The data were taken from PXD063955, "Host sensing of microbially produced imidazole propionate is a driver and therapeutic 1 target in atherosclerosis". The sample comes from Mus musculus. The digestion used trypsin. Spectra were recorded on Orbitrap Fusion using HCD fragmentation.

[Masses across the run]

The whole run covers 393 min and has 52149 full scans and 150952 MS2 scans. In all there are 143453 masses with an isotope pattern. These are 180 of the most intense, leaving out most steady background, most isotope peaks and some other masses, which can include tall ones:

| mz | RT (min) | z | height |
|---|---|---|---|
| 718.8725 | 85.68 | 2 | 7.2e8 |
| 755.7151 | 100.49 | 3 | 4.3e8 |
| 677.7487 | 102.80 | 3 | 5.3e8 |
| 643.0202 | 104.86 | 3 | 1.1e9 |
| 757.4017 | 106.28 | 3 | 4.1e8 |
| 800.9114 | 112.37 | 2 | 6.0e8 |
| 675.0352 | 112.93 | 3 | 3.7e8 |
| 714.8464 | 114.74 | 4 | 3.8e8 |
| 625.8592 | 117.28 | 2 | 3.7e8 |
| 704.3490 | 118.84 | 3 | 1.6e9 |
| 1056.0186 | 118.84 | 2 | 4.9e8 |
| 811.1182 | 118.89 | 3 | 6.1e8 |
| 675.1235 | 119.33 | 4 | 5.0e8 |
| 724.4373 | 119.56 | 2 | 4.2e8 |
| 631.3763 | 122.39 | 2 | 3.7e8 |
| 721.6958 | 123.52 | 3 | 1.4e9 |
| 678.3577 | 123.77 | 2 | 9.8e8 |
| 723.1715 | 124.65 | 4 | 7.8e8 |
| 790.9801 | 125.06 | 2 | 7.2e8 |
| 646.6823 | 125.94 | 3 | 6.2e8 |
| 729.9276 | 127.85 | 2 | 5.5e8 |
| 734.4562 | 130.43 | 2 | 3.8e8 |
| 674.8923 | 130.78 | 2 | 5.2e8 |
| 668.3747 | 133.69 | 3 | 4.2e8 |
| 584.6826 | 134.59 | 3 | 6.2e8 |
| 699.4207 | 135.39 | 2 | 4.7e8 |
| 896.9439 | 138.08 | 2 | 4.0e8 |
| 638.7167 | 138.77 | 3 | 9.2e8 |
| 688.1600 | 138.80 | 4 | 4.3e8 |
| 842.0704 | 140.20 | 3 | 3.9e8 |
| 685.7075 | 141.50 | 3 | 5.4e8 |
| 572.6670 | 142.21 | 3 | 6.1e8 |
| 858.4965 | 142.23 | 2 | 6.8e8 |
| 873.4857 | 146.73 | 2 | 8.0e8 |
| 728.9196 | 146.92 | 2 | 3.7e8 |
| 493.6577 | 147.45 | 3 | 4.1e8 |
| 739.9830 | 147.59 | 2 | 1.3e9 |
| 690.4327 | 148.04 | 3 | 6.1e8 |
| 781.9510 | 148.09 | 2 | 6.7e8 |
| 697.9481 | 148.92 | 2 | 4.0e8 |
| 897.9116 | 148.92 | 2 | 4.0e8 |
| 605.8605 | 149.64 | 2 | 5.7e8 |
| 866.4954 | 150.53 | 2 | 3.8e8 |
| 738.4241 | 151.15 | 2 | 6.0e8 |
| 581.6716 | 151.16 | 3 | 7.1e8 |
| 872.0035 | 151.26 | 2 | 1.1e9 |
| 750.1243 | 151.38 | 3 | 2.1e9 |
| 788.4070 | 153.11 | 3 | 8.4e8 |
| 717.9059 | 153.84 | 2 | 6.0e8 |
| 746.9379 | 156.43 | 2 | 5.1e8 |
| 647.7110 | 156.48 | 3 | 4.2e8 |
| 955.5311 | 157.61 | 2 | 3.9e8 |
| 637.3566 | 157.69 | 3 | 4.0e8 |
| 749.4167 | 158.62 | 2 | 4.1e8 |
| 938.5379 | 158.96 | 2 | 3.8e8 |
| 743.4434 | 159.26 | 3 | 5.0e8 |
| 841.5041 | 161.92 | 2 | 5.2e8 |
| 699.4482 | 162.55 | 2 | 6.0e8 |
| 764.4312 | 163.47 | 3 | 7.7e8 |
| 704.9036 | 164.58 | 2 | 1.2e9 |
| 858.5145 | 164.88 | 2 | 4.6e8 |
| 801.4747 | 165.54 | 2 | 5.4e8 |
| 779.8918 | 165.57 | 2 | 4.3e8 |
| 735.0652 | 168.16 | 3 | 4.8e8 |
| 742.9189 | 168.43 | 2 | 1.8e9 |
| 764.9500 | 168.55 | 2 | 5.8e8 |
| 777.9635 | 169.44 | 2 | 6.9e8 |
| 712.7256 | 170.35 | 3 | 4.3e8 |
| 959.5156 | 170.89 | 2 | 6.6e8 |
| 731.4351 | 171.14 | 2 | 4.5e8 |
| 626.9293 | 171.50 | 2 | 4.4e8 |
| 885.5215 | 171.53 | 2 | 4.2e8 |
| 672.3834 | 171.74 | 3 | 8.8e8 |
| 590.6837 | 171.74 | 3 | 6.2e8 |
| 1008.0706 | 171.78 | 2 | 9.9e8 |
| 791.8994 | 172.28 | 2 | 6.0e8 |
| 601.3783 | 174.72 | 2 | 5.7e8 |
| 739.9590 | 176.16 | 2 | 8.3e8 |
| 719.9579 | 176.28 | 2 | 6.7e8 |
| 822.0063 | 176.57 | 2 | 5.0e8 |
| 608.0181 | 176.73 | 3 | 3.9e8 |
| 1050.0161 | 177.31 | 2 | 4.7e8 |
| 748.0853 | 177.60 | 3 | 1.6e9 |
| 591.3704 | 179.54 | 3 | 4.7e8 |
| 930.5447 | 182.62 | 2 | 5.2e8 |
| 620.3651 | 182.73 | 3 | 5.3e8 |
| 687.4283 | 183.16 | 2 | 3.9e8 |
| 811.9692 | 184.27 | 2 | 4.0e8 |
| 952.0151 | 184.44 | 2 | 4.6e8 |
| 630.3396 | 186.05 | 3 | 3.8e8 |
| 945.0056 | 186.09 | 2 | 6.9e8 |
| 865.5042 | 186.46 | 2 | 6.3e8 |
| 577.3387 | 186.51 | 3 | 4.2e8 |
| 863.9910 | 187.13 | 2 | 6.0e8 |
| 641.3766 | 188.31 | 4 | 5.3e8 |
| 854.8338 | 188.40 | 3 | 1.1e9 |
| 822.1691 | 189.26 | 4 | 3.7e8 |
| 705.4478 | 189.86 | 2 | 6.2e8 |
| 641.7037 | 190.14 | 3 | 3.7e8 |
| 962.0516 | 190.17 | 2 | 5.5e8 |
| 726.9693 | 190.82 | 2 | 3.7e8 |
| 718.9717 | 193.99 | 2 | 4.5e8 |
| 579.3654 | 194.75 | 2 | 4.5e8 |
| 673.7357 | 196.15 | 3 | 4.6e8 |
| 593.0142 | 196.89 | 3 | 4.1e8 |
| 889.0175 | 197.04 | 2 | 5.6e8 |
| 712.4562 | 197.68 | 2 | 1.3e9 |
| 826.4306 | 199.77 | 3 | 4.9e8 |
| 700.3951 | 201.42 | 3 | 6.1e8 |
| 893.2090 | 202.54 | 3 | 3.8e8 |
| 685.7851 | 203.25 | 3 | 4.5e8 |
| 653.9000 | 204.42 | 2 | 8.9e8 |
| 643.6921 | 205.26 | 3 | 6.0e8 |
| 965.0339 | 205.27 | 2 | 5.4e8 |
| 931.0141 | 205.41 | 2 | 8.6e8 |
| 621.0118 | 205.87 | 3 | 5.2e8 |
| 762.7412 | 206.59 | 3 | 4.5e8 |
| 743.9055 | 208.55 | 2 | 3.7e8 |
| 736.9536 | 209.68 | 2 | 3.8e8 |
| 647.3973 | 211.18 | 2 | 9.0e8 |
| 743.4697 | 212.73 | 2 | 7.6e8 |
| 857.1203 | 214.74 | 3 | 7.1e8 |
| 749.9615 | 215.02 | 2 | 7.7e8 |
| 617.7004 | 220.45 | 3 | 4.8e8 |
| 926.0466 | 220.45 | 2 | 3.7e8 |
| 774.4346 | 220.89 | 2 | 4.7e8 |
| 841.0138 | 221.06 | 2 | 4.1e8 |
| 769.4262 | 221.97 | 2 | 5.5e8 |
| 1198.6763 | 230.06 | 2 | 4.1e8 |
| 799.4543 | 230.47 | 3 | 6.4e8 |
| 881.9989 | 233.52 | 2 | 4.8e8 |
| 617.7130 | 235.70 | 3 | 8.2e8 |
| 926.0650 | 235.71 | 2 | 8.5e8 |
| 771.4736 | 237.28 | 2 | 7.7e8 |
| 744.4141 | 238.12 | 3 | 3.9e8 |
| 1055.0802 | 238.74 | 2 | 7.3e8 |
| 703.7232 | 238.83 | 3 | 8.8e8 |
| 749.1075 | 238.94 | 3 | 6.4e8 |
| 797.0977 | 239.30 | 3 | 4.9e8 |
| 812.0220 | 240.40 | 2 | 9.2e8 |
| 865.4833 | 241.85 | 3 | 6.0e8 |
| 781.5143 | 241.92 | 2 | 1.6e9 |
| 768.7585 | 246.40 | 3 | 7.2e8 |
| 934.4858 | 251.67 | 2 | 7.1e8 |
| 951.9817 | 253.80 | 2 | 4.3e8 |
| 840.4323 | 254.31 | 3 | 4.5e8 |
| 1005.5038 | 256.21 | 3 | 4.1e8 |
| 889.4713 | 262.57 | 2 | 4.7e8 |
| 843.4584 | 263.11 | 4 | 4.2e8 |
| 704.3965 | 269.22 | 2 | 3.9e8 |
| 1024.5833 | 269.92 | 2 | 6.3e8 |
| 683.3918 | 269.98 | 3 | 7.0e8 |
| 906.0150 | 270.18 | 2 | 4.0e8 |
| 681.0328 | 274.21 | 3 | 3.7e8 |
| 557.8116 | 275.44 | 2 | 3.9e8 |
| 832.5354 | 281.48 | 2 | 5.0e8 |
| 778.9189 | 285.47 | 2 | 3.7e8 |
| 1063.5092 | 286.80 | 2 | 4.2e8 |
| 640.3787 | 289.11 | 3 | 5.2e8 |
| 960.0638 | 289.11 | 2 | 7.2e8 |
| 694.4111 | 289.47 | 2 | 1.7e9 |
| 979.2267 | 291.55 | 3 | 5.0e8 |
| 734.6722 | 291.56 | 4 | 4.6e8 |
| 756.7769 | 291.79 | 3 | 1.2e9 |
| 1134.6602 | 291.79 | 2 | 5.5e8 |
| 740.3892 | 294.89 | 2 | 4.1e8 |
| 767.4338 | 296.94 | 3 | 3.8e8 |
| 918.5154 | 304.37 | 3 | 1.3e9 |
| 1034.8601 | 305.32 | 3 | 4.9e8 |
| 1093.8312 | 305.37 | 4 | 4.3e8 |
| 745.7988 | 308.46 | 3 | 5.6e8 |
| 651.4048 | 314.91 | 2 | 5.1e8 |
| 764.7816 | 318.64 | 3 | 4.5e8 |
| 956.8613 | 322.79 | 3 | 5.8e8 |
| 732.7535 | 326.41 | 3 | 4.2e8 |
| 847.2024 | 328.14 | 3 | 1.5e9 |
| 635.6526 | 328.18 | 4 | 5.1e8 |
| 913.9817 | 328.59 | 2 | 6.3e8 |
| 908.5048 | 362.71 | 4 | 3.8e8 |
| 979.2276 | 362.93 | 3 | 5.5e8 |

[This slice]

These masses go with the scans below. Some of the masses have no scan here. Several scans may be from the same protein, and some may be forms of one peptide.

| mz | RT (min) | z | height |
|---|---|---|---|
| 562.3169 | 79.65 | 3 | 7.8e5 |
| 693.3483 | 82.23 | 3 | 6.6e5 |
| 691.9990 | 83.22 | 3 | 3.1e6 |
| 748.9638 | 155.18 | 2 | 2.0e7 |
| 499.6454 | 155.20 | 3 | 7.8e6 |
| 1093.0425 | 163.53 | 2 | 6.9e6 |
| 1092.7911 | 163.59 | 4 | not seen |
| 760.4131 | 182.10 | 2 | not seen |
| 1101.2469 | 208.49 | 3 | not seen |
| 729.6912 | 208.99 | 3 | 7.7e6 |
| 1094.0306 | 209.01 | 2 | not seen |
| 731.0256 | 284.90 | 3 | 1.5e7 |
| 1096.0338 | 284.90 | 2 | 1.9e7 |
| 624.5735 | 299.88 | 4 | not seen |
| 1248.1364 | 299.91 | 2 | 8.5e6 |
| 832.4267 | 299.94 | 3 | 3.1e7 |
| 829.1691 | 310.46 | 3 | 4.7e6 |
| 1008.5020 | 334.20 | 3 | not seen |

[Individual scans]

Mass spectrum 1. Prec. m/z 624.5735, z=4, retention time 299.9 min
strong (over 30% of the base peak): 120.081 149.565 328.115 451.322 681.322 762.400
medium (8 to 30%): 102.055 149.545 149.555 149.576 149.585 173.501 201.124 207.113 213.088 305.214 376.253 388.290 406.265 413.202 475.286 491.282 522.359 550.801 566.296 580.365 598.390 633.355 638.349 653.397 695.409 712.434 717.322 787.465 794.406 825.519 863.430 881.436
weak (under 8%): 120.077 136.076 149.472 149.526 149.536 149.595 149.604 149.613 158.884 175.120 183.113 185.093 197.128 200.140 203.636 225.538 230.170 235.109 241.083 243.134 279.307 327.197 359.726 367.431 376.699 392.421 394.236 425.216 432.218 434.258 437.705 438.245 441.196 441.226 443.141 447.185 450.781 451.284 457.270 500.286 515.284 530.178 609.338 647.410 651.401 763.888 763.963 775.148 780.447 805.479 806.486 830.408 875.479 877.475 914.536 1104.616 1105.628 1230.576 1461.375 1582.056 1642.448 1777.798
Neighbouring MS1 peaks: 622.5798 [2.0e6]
Interpretation: [TMTpro]-TC[Carbamidomethyl]DISFSDPDDLLNFK[TMTpro]
Assignment confidence: 99%
Explained peaks: 451.322 y1 | 598.390 y2 | 712.434 y3 | 825.519 y4 | 633.355 y8++ | 406.265 b1 | 566.296 b2 | 681.322 b3 | 794.406 b4 | 881.436 b5 | 1230.576 b8 | 695.409 y3-NH3 | 863.430 b5-H2O | 328.115 int DPD | 441.196 int PDDL | 443.141 int DPDD | 120.081 immonium F | 305.214 tag ion

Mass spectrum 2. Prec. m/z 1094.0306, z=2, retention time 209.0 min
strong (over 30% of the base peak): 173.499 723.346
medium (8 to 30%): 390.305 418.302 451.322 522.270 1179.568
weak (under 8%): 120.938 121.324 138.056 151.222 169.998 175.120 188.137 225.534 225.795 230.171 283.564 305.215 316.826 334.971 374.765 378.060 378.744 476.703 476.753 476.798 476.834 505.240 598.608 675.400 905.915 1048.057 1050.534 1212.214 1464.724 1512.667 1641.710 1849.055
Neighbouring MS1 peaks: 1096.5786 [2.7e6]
Interpretation: [TMTpro]-IQEMSDEVLDSNPYSR
Assignment confidence: 99%
Explained peaks: 175.120 y1 | 522.270 y4 | 723.346 y6 | 1050.534 y9 | 1179.568 y10 | 1512.667 y13 | 1641.710 y14 | 418.302 b1 | 675.400 b3 | 1464.724 b10 | 505.240 y4-NH3 | 390.305 a1 | 305.215 tag ion

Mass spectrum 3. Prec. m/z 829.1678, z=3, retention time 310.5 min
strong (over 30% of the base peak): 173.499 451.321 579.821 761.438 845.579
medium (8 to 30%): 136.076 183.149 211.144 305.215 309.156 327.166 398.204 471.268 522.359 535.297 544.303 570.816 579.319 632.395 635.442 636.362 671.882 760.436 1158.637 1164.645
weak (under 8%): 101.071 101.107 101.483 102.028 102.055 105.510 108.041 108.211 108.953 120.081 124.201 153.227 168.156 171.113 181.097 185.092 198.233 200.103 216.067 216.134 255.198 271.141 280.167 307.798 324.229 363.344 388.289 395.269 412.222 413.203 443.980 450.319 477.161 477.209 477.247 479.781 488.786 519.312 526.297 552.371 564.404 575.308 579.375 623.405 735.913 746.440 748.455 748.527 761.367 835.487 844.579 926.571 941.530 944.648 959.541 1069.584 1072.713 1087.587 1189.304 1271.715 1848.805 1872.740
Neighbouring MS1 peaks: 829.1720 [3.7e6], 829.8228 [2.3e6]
Interpretation: [TMTpro]-DVLEPTQALAAGAVPILAK[TMTpro]
Assignment confidence: 99%
Explained peaks: 451.321 y1 | 522.359 y2 | 635.442 y3 | 748.527 y4 | 845.579 y5 | 944.648 y6 | 1072.713 y8 | 519.312 b2 | 632.395 b3 | 761.438 b4 | 959.541 b6 | 1087.587 b7 | 1158.637 b8 | 1271.715 b9 | 941.530 b6-H2O | 1069.584 b7-H2O | 200.103 int AAG | 271.141 int AAGA | 309.156 int PTQ-H2O | 324.229 int PIL | 327.166 int PTQ | 395.269 int PILA | 398.204 int PTQA | 101.071 immonium Q | 102.055 immonium E | 305.215 tag ion

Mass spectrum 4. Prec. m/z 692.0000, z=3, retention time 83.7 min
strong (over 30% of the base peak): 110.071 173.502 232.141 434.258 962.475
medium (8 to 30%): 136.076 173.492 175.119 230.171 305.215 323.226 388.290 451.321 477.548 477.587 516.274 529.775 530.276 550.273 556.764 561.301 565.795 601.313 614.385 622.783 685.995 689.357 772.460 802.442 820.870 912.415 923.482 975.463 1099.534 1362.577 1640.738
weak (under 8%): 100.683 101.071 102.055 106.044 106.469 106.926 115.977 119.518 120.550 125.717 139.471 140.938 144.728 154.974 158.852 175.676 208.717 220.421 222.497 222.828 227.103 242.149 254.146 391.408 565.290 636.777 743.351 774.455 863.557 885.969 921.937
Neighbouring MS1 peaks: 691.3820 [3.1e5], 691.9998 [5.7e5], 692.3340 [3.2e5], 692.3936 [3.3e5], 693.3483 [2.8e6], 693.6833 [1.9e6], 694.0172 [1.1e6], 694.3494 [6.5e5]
Interpretation: [TMTpro]-EPEEADHC[Carbamidomethyl]IQTLDGR
Assignment confidence: 99%
Explained peaks: 175.119 y1 | 232.141 y2 | 561.301 y5 | 689.357 y6 | 802.442 y7 | 962.475 y8 | 1099.534 y9 | 550.273 y9++ | 1640.738 y14 | 820.870 y14++ | 434.258 b1 | 975.463 b6 | 556.764 b7++ | 636.777 b8++ | 921.937 b13++ | 685.995 precursor-H2O+++ | 227.103 int PE | 242.149 int IQ | 101.071 immonium Q | 102.055 immonium E | 110.071 immonium H | 305.215 tag ion

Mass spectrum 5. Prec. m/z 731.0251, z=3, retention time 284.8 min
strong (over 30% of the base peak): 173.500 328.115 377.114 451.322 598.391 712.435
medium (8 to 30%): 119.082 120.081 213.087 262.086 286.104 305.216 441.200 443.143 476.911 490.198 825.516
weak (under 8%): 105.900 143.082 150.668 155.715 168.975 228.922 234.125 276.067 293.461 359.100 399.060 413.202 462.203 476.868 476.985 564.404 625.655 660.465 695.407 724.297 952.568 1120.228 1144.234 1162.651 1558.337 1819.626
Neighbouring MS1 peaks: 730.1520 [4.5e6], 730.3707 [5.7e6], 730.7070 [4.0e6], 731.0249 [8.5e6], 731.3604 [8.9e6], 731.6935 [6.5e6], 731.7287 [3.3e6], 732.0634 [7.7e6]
Relative to scan 1, this peptide measures about 304.21 Da lighter. The peaks in common include that scan's y1, y2, y3 and y4. Moved by the same mass: that scan's b2 to 262.086, b3 to 377.114, b4 to 490.198.
Interpretation: TC[Carbamidomethyl]DISFSDPDDLLNFK[TMTpro]
Assignment confidence: 99%
Explained peaks: 451.322 y1 | 598.391 y2 | 712.435 y3 | 825.516 y4 | 262.086 b2 | 377.114 b3 | 490.198 b4 | 724.297 b6 | 695.407 y3-NH3 | 359.100 b3-H2O | 462.203 a4 | 213.087 int DP | 276.067 int C[Carbamidomethyl]D | 328.115 int DPD | 441.200 int PDDL | 443.143 int DPDD | 120.081 immonium F | 305.216 tag ion

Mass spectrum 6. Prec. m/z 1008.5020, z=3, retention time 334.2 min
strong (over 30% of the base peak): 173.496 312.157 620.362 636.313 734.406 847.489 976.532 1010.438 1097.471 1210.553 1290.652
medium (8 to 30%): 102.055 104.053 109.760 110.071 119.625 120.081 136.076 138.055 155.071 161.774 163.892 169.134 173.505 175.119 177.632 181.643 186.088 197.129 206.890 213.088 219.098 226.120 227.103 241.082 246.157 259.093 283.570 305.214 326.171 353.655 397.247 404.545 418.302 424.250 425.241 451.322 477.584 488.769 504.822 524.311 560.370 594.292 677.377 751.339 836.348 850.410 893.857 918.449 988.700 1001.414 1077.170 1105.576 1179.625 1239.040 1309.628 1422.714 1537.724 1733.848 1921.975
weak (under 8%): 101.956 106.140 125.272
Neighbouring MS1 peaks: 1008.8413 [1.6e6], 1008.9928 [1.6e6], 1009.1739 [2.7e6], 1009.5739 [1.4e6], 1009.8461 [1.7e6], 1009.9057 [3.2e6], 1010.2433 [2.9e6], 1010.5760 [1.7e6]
Interpretation: [TMTpro]-ISN[Deamidated]GGLEEGQPVDLVLSC[Carbamidomethyl]VDNFEAR
Assignment confidence: 98%
Explained peaks: 175.119 y1 | 246.157 y2 | 636.313 y5 | 751.339 y6 | 850.410 y7 | 1010.438 y8 | 1097.471 y9 | 1210.553 y10 | 1309.628 y11 | 1422.714 y12 | 1537.724 y13 | 1733.848 y15 | 418.302 b1 | 620.362 b3 | 677.377 b4 | 734.406 b5 | 847.489 b6 | 976.532 b7 | 1105.576 b8 | 1290.652 b10 | 169.134 int PV-CO | 186.088 int GQ | 197.129 int PV | 226.120 int QP | 241.082 int EE-H2O | 259.093 int EE | 312.157 int PVD | 425.241 int PVDL | 524.311 int PVDLV | 102.055 immonium E | 120.081 immonium F | 305.214 tag ion

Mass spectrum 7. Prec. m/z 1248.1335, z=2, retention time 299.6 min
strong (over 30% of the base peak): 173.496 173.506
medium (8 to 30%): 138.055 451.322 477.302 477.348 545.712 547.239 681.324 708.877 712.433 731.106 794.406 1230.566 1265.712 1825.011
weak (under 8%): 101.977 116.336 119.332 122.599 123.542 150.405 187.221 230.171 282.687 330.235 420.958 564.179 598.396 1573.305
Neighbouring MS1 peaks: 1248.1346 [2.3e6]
The same neutral mass as scan 1, at another charge and at about the same time. The peaks in common include scan 1's b3, b4, b8, y1, y2 and y3.
Interpretation: [TMTpro]-TC[Carbamidomethyl]DISFSDPDDLLNFK[TMTpro]
Assignment confidence: 90%
Explained peaks: 451.322 y1 | 598.396 y2 | 712.433 y3 | 1265.712 y8 | 681.324 b3 | 794.406 b4 | 1230.566 b8

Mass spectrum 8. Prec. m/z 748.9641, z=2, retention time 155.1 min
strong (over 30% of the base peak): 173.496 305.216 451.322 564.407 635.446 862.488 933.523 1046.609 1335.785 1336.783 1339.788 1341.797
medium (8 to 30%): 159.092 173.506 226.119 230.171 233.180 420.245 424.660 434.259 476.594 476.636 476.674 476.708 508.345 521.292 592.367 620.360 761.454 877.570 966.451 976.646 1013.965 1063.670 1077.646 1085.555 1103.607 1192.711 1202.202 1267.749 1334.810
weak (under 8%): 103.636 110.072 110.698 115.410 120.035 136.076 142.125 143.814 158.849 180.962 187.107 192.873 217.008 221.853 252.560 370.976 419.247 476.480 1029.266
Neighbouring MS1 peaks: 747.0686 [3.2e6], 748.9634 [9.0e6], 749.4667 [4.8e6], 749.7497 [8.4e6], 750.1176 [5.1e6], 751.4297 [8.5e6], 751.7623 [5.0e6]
Interpretation: [TMTpro]-ESVELALK[TMTpro]
Assignment confidence: 99%
Explained peaks: 451.322 y1 | 564.407 y2 | 635.446 y3 | 877.570 y5 | 976.646 y6 | 1063.670 y7 | 434.259 b1 | 521.292 b2 | 620.360 b3 | 862.488 b5 | 933.523 b6 | 1046.609 b7 | 592.367 a3 | 305.216 tag ion

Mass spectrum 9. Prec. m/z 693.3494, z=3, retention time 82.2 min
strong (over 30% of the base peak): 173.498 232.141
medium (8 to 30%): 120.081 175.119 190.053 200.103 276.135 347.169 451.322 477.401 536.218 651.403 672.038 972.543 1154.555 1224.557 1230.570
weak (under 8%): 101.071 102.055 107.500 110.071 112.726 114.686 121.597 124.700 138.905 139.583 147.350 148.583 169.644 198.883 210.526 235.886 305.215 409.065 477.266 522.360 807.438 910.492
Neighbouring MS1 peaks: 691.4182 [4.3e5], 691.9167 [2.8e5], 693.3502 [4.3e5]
Interpretation: [Acetyl]-M[Oxidation]FQAAGAAQATPSHEAK[TMTpro]
Assignment confidence: 90%
Explained peaks: 451.322 y1 | 522.360 y2 | 651.403 y3 | 972.543 y6 | 807.438 y14++ | 190.053 b1 | 536.218 b4 | 200.103 int AAG | 101.071 immonium Q | 102.055 immonium E | 110.071 immonium H | 120.081 immonium F | 305.215 tag ion

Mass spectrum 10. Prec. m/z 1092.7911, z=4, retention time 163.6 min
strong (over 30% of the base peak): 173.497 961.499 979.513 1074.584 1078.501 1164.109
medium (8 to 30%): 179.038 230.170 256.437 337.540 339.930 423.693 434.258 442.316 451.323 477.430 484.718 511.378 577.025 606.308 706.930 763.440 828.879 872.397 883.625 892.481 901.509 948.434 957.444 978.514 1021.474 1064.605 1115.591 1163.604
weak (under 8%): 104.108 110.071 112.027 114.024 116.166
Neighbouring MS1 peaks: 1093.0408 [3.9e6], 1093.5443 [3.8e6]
Interpretation: [TMTpro]-EGDTQNEPSGEAHSLGQPPDDTPYEWDLDK[TMTpro]K[TMTpro]
Assignment confidence: 90%
Explained peaks: 451.323 y1 | 883.625 y2 | 442.316 y2++ | 706.930 y6++ | 901.509 y9++ | 1115.591 y13++ | 1164.109 y14++ | 434.258 b1 | 606.308 b3 | 1078.501 b7 | 828.879 b13++ | 872.397 b14++ | 957.444 b16++ | 1021.474 b17++ | 948.434 b16-H2O++ | 110.071 immonium H

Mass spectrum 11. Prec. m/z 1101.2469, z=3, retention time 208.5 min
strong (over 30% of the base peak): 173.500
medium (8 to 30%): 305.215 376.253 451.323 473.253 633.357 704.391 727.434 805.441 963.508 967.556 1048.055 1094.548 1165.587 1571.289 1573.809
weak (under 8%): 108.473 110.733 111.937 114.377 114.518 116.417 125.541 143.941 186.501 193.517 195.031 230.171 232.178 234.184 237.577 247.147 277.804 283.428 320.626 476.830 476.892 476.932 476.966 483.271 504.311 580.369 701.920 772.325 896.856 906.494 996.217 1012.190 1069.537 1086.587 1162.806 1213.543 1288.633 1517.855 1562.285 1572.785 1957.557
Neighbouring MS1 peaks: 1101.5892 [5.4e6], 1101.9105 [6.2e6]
Interpretation: [TMTpro]-AQEATTGMAFEETIDENK[TMTpro]FEK[TMTpro]
Assignment confidence: 99%
Explained peaks: 451.323 y1 | 580.369 y2 | 727.434 y3 | 701.920 y6++ | 1517.855 y7 | 376.253 b1 | 504.311 b2 | 633.357 b3 | 704.391 b4 | 805.441 b5 | 906.494 b6 | 963.508 b7 | 1094.548 b8 | 1165.587 b9 | 305.215 tag ion

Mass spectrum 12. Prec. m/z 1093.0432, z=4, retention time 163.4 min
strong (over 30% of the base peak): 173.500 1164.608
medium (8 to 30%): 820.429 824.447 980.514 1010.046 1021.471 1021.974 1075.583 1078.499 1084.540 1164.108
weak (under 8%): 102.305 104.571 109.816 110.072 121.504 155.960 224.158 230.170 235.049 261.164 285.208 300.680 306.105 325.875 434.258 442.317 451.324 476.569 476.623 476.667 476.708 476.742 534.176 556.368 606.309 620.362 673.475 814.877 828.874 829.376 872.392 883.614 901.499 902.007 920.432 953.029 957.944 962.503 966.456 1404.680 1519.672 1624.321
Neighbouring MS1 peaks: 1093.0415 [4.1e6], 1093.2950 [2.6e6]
Interpretation: [TMTpro]-EGDTQNEPSGEAHSLGQPPDDTPYEWDLDK[TMTpro]K[TMTpro] picked at isotope +1
Assignment confidence: 90%
Explained peaks: 451.324 y1 | 883.614 y2 | 442.317 y2++ | 556.368 y4++ | 901.499 y9++ | 1164.108 y14++ | 434.258 b1 | 606.309 b3 | 1078.499 b7 | 1519.672 b12 | 828.874 b13++ | 872.392 b14++ | 1021.471 b17++ | 920.432 b15-NH3++ | 110.072 immonium H | 829.376 b13++ iso1 | 902.007 y9++ iso1 | 1021.974 b17++ iso1 | 1164.608 y14++ iso1

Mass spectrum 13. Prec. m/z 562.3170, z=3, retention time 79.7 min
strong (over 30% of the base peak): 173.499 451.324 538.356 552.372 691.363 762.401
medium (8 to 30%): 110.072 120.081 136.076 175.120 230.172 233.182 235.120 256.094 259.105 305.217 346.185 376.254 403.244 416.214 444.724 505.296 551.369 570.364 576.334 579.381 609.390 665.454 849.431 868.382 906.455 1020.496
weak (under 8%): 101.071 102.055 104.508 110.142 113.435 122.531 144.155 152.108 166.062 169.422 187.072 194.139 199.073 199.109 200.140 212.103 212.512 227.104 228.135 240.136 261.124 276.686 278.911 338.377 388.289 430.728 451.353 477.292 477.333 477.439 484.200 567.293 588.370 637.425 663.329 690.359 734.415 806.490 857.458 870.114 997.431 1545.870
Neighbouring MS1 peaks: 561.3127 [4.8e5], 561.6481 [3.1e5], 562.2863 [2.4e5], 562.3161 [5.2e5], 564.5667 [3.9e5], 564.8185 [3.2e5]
Interpretation: [TMTpro]-AEADASGNLTK[TMTpro]
Assignment confidence: 99%
Explained peaks: 451.324 y1 | 552.372 y2 | 276.686 y2++ | 665.454 y3 | 376.254 b1 | 505.296 b2 | 576.334 b3 | 691.363 b4 | 762.401 b5 | 849.431 b6 | 906.455 b7 | 1020.496 b8 | 187.072 int AD | 200.140 int NL-CO | 228.135 int NL | 259.105 int SGN | 102.055 immonium E | 305.217 tag ion

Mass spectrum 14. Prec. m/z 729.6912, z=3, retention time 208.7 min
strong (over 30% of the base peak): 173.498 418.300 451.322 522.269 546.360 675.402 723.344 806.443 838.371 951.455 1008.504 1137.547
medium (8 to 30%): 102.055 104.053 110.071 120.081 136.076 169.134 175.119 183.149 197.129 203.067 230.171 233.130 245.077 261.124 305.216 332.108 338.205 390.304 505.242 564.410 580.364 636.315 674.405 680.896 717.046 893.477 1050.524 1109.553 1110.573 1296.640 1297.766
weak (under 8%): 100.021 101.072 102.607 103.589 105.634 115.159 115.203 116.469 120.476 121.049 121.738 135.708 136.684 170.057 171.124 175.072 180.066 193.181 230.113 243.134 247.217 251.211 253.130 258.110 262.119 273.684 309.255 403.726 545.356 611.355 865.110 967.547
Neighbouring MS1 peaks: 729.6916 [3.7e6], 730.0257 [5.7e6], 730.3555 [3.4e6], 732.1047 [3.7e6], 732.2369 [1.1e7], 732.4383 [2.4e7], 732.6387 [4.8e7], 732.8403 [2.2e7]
Same neutral mass as scan 2, at another charge and at about the same time. Shared peaks include scan 2's b1, b3, y1, y4, y6 and y9.
Interpretation: [TMTpro]-IQEMSDEVLDSNPYSR
Assignment confidence: 99%
Explained peaks: 175.119 y1 | 522.269 y4 | 636.315 y5 | 723.344 y6 | 838.371 y7 | 951.455 y8 | 1050.524 y9 | 418.300 b1 | 546.360 b2 | 675.402 b3 | 806.443 b4 | 893.477 b5 | 1008.504 b6 | 1137.547 b7 | 505.242 y4-NH3 | 390.304 a1 | 1109.553 a7 | 175.072 int SD-CO | 203.067 int SD | 230.113 int QE-CO | 233.130 int PY-CO | 245.077 int DE | 258.110 int QE | 261.124 int PY | 332.108 int SDE | 101.072 immonium Q | 102.055 immonium E | 104.053 immonium M | 136.076 immonium Y | 305.216 tag ion

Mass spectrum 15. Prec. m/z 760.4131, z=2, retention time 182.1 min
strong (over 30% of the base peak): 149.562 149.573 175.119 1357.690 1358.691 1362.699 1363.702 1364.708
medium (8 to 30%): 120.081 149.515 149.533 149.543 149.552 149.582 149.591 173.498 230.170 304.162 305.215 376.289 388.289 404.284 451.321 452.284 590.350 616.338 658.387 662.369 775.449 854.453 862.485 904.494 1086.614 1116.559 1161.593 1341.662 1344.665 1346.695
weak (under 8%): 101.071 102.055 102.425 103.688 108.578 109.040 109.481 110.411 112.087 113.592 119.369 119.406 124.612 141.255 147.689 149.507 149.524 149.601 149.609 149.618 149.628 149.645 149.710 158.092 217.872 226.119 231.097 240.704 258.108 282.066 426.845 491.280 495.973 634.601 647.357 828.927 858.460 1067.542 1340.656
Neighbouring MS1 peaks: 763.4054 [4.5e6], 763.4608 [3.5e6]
Interpretation: [TMTpro]-VEELEQELAR
Assignment confidence: 90%
Explained peaks: 175.119 y1 | 616.338 y5 | 858.460 y7 | 1116.559 y9 | 404.284 b1 | 662.369 b3 | 775.449 b4 | 904.494 b5 | 1161.593 b7 | 158.092 y1-NH3 | 376.289 a1 | 101.071 immonium Q | 102.055 immonium E | 112.087 immonium R-NH3 | 305.215 tag ion

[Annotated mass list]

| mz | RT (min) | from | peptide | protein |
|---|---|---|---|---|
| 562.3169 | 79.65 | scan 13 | [TMTpro]-AEADASGNLTK[TMTpro] | Akap12 |
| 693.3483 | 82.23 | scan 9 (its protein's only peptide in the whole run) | [Acetyl]-M[Oxidation]FQAAGAAQATPSHEAK[TMTpro] | Limd2 (rests on one peptide) |
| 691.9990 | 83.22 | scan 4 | [TMTpro]-EPEEADHC[Carbamidomethyl]IQTLDGR | Htatsf1 |
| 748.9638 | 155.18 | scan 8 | [TMTpro]-ESVELALK[TMTpro] | Htatsf1 |
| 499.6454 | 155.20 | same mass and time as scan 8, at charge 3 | [TMTpro]-ESVELALK[TMTpro] | Htatsf1 |
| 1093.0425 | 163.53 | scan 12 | [TMTpro]-EGDTQNEPSGEAHSLGQPPDDTPYEWDLDK[TMTpro]K[TMTpro] picked at isotope +1 | Htatsf1 |
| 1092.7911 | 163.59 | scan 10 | [TMTpro]-EGDTQNEPSGEAHSLGQPPDDTPYEWDLDK[TMTpro]K[TMTpro] | Htatsf1 |
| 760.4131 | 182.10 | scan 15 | [TMTpro]-VEELEQELAR | Uba5 |
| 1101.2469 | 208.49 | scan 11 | [TMTpro]-AQEATTGMAFEETIDENK[TMTpro]FEK[TMTpro] | Htatsf1 |
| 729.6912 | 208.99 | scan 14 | [TMTpro]-IQEMSDEVLDSNPYSR | Uba5 |
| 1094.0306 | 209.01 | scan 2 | [TMTpro]-IQEMSDEVLDSNPYSR | Uba5 |
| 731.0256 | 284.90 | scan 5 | TC[Carbamidomethyl]DISFSDPDDLLNFK[TMTpro] | Ube2m |
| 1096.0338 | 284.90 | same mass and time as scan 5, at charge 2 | TC[Carbamidomethyl]DISFSDPDDLLNFK[TMTpro] | Ube2m |
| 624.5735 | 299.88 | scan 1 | [TMTpro]-TC[Carbamidomethyl]DISFSDPDDLLNFK[TMTpro] | Ube2m |
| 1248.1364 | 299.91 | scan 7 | [TMTpro]-TC[Carbamidomethyl]DISFSDPDDLLNFK[TMTpro] | Ube2m |
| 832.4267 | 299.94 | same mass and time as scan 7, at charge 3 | [TMTpro]-TC[Carbamidomethyl]DISFSDPDDLLNFK[TMTpro] | Ube2m |
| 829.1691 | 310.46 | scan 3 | [TMTpro]-DVLEPTQALAAGAVPILAK[TMTpro] | Akap12 |
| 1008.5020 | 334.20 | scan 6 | [TMTpro]-ISN[Deamidated]GGLEEGQPVDLVLSC[Carbamidomethyl]VDNFEAR | Uba5 |

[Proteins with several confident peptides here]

- Scans 2, 6, 14 and 15: 3 peptides of Ubiquitin-like modifier-activating enzyme 5 (Uba5, Q8VE47). These scans cover residues 12-21, 38-53 and 162-186 of its 403 residues.
- Scans 3 and 13: 2 peptides of A-kinase anchor protein 12 (Akap12, Q9WTQ5). These scans cover residues 1208-1226 and 1633-1643 of its 1684 residues.
- Scans 4, 8, 10, 11 and 12: 4 peptides of 17S U2 SnRNP complex component HTATSF1 (Htatsf1, Q8BGC0). These scans cover residues 28-58, 193-200, 322-336 and 414-434 of its 757 residues.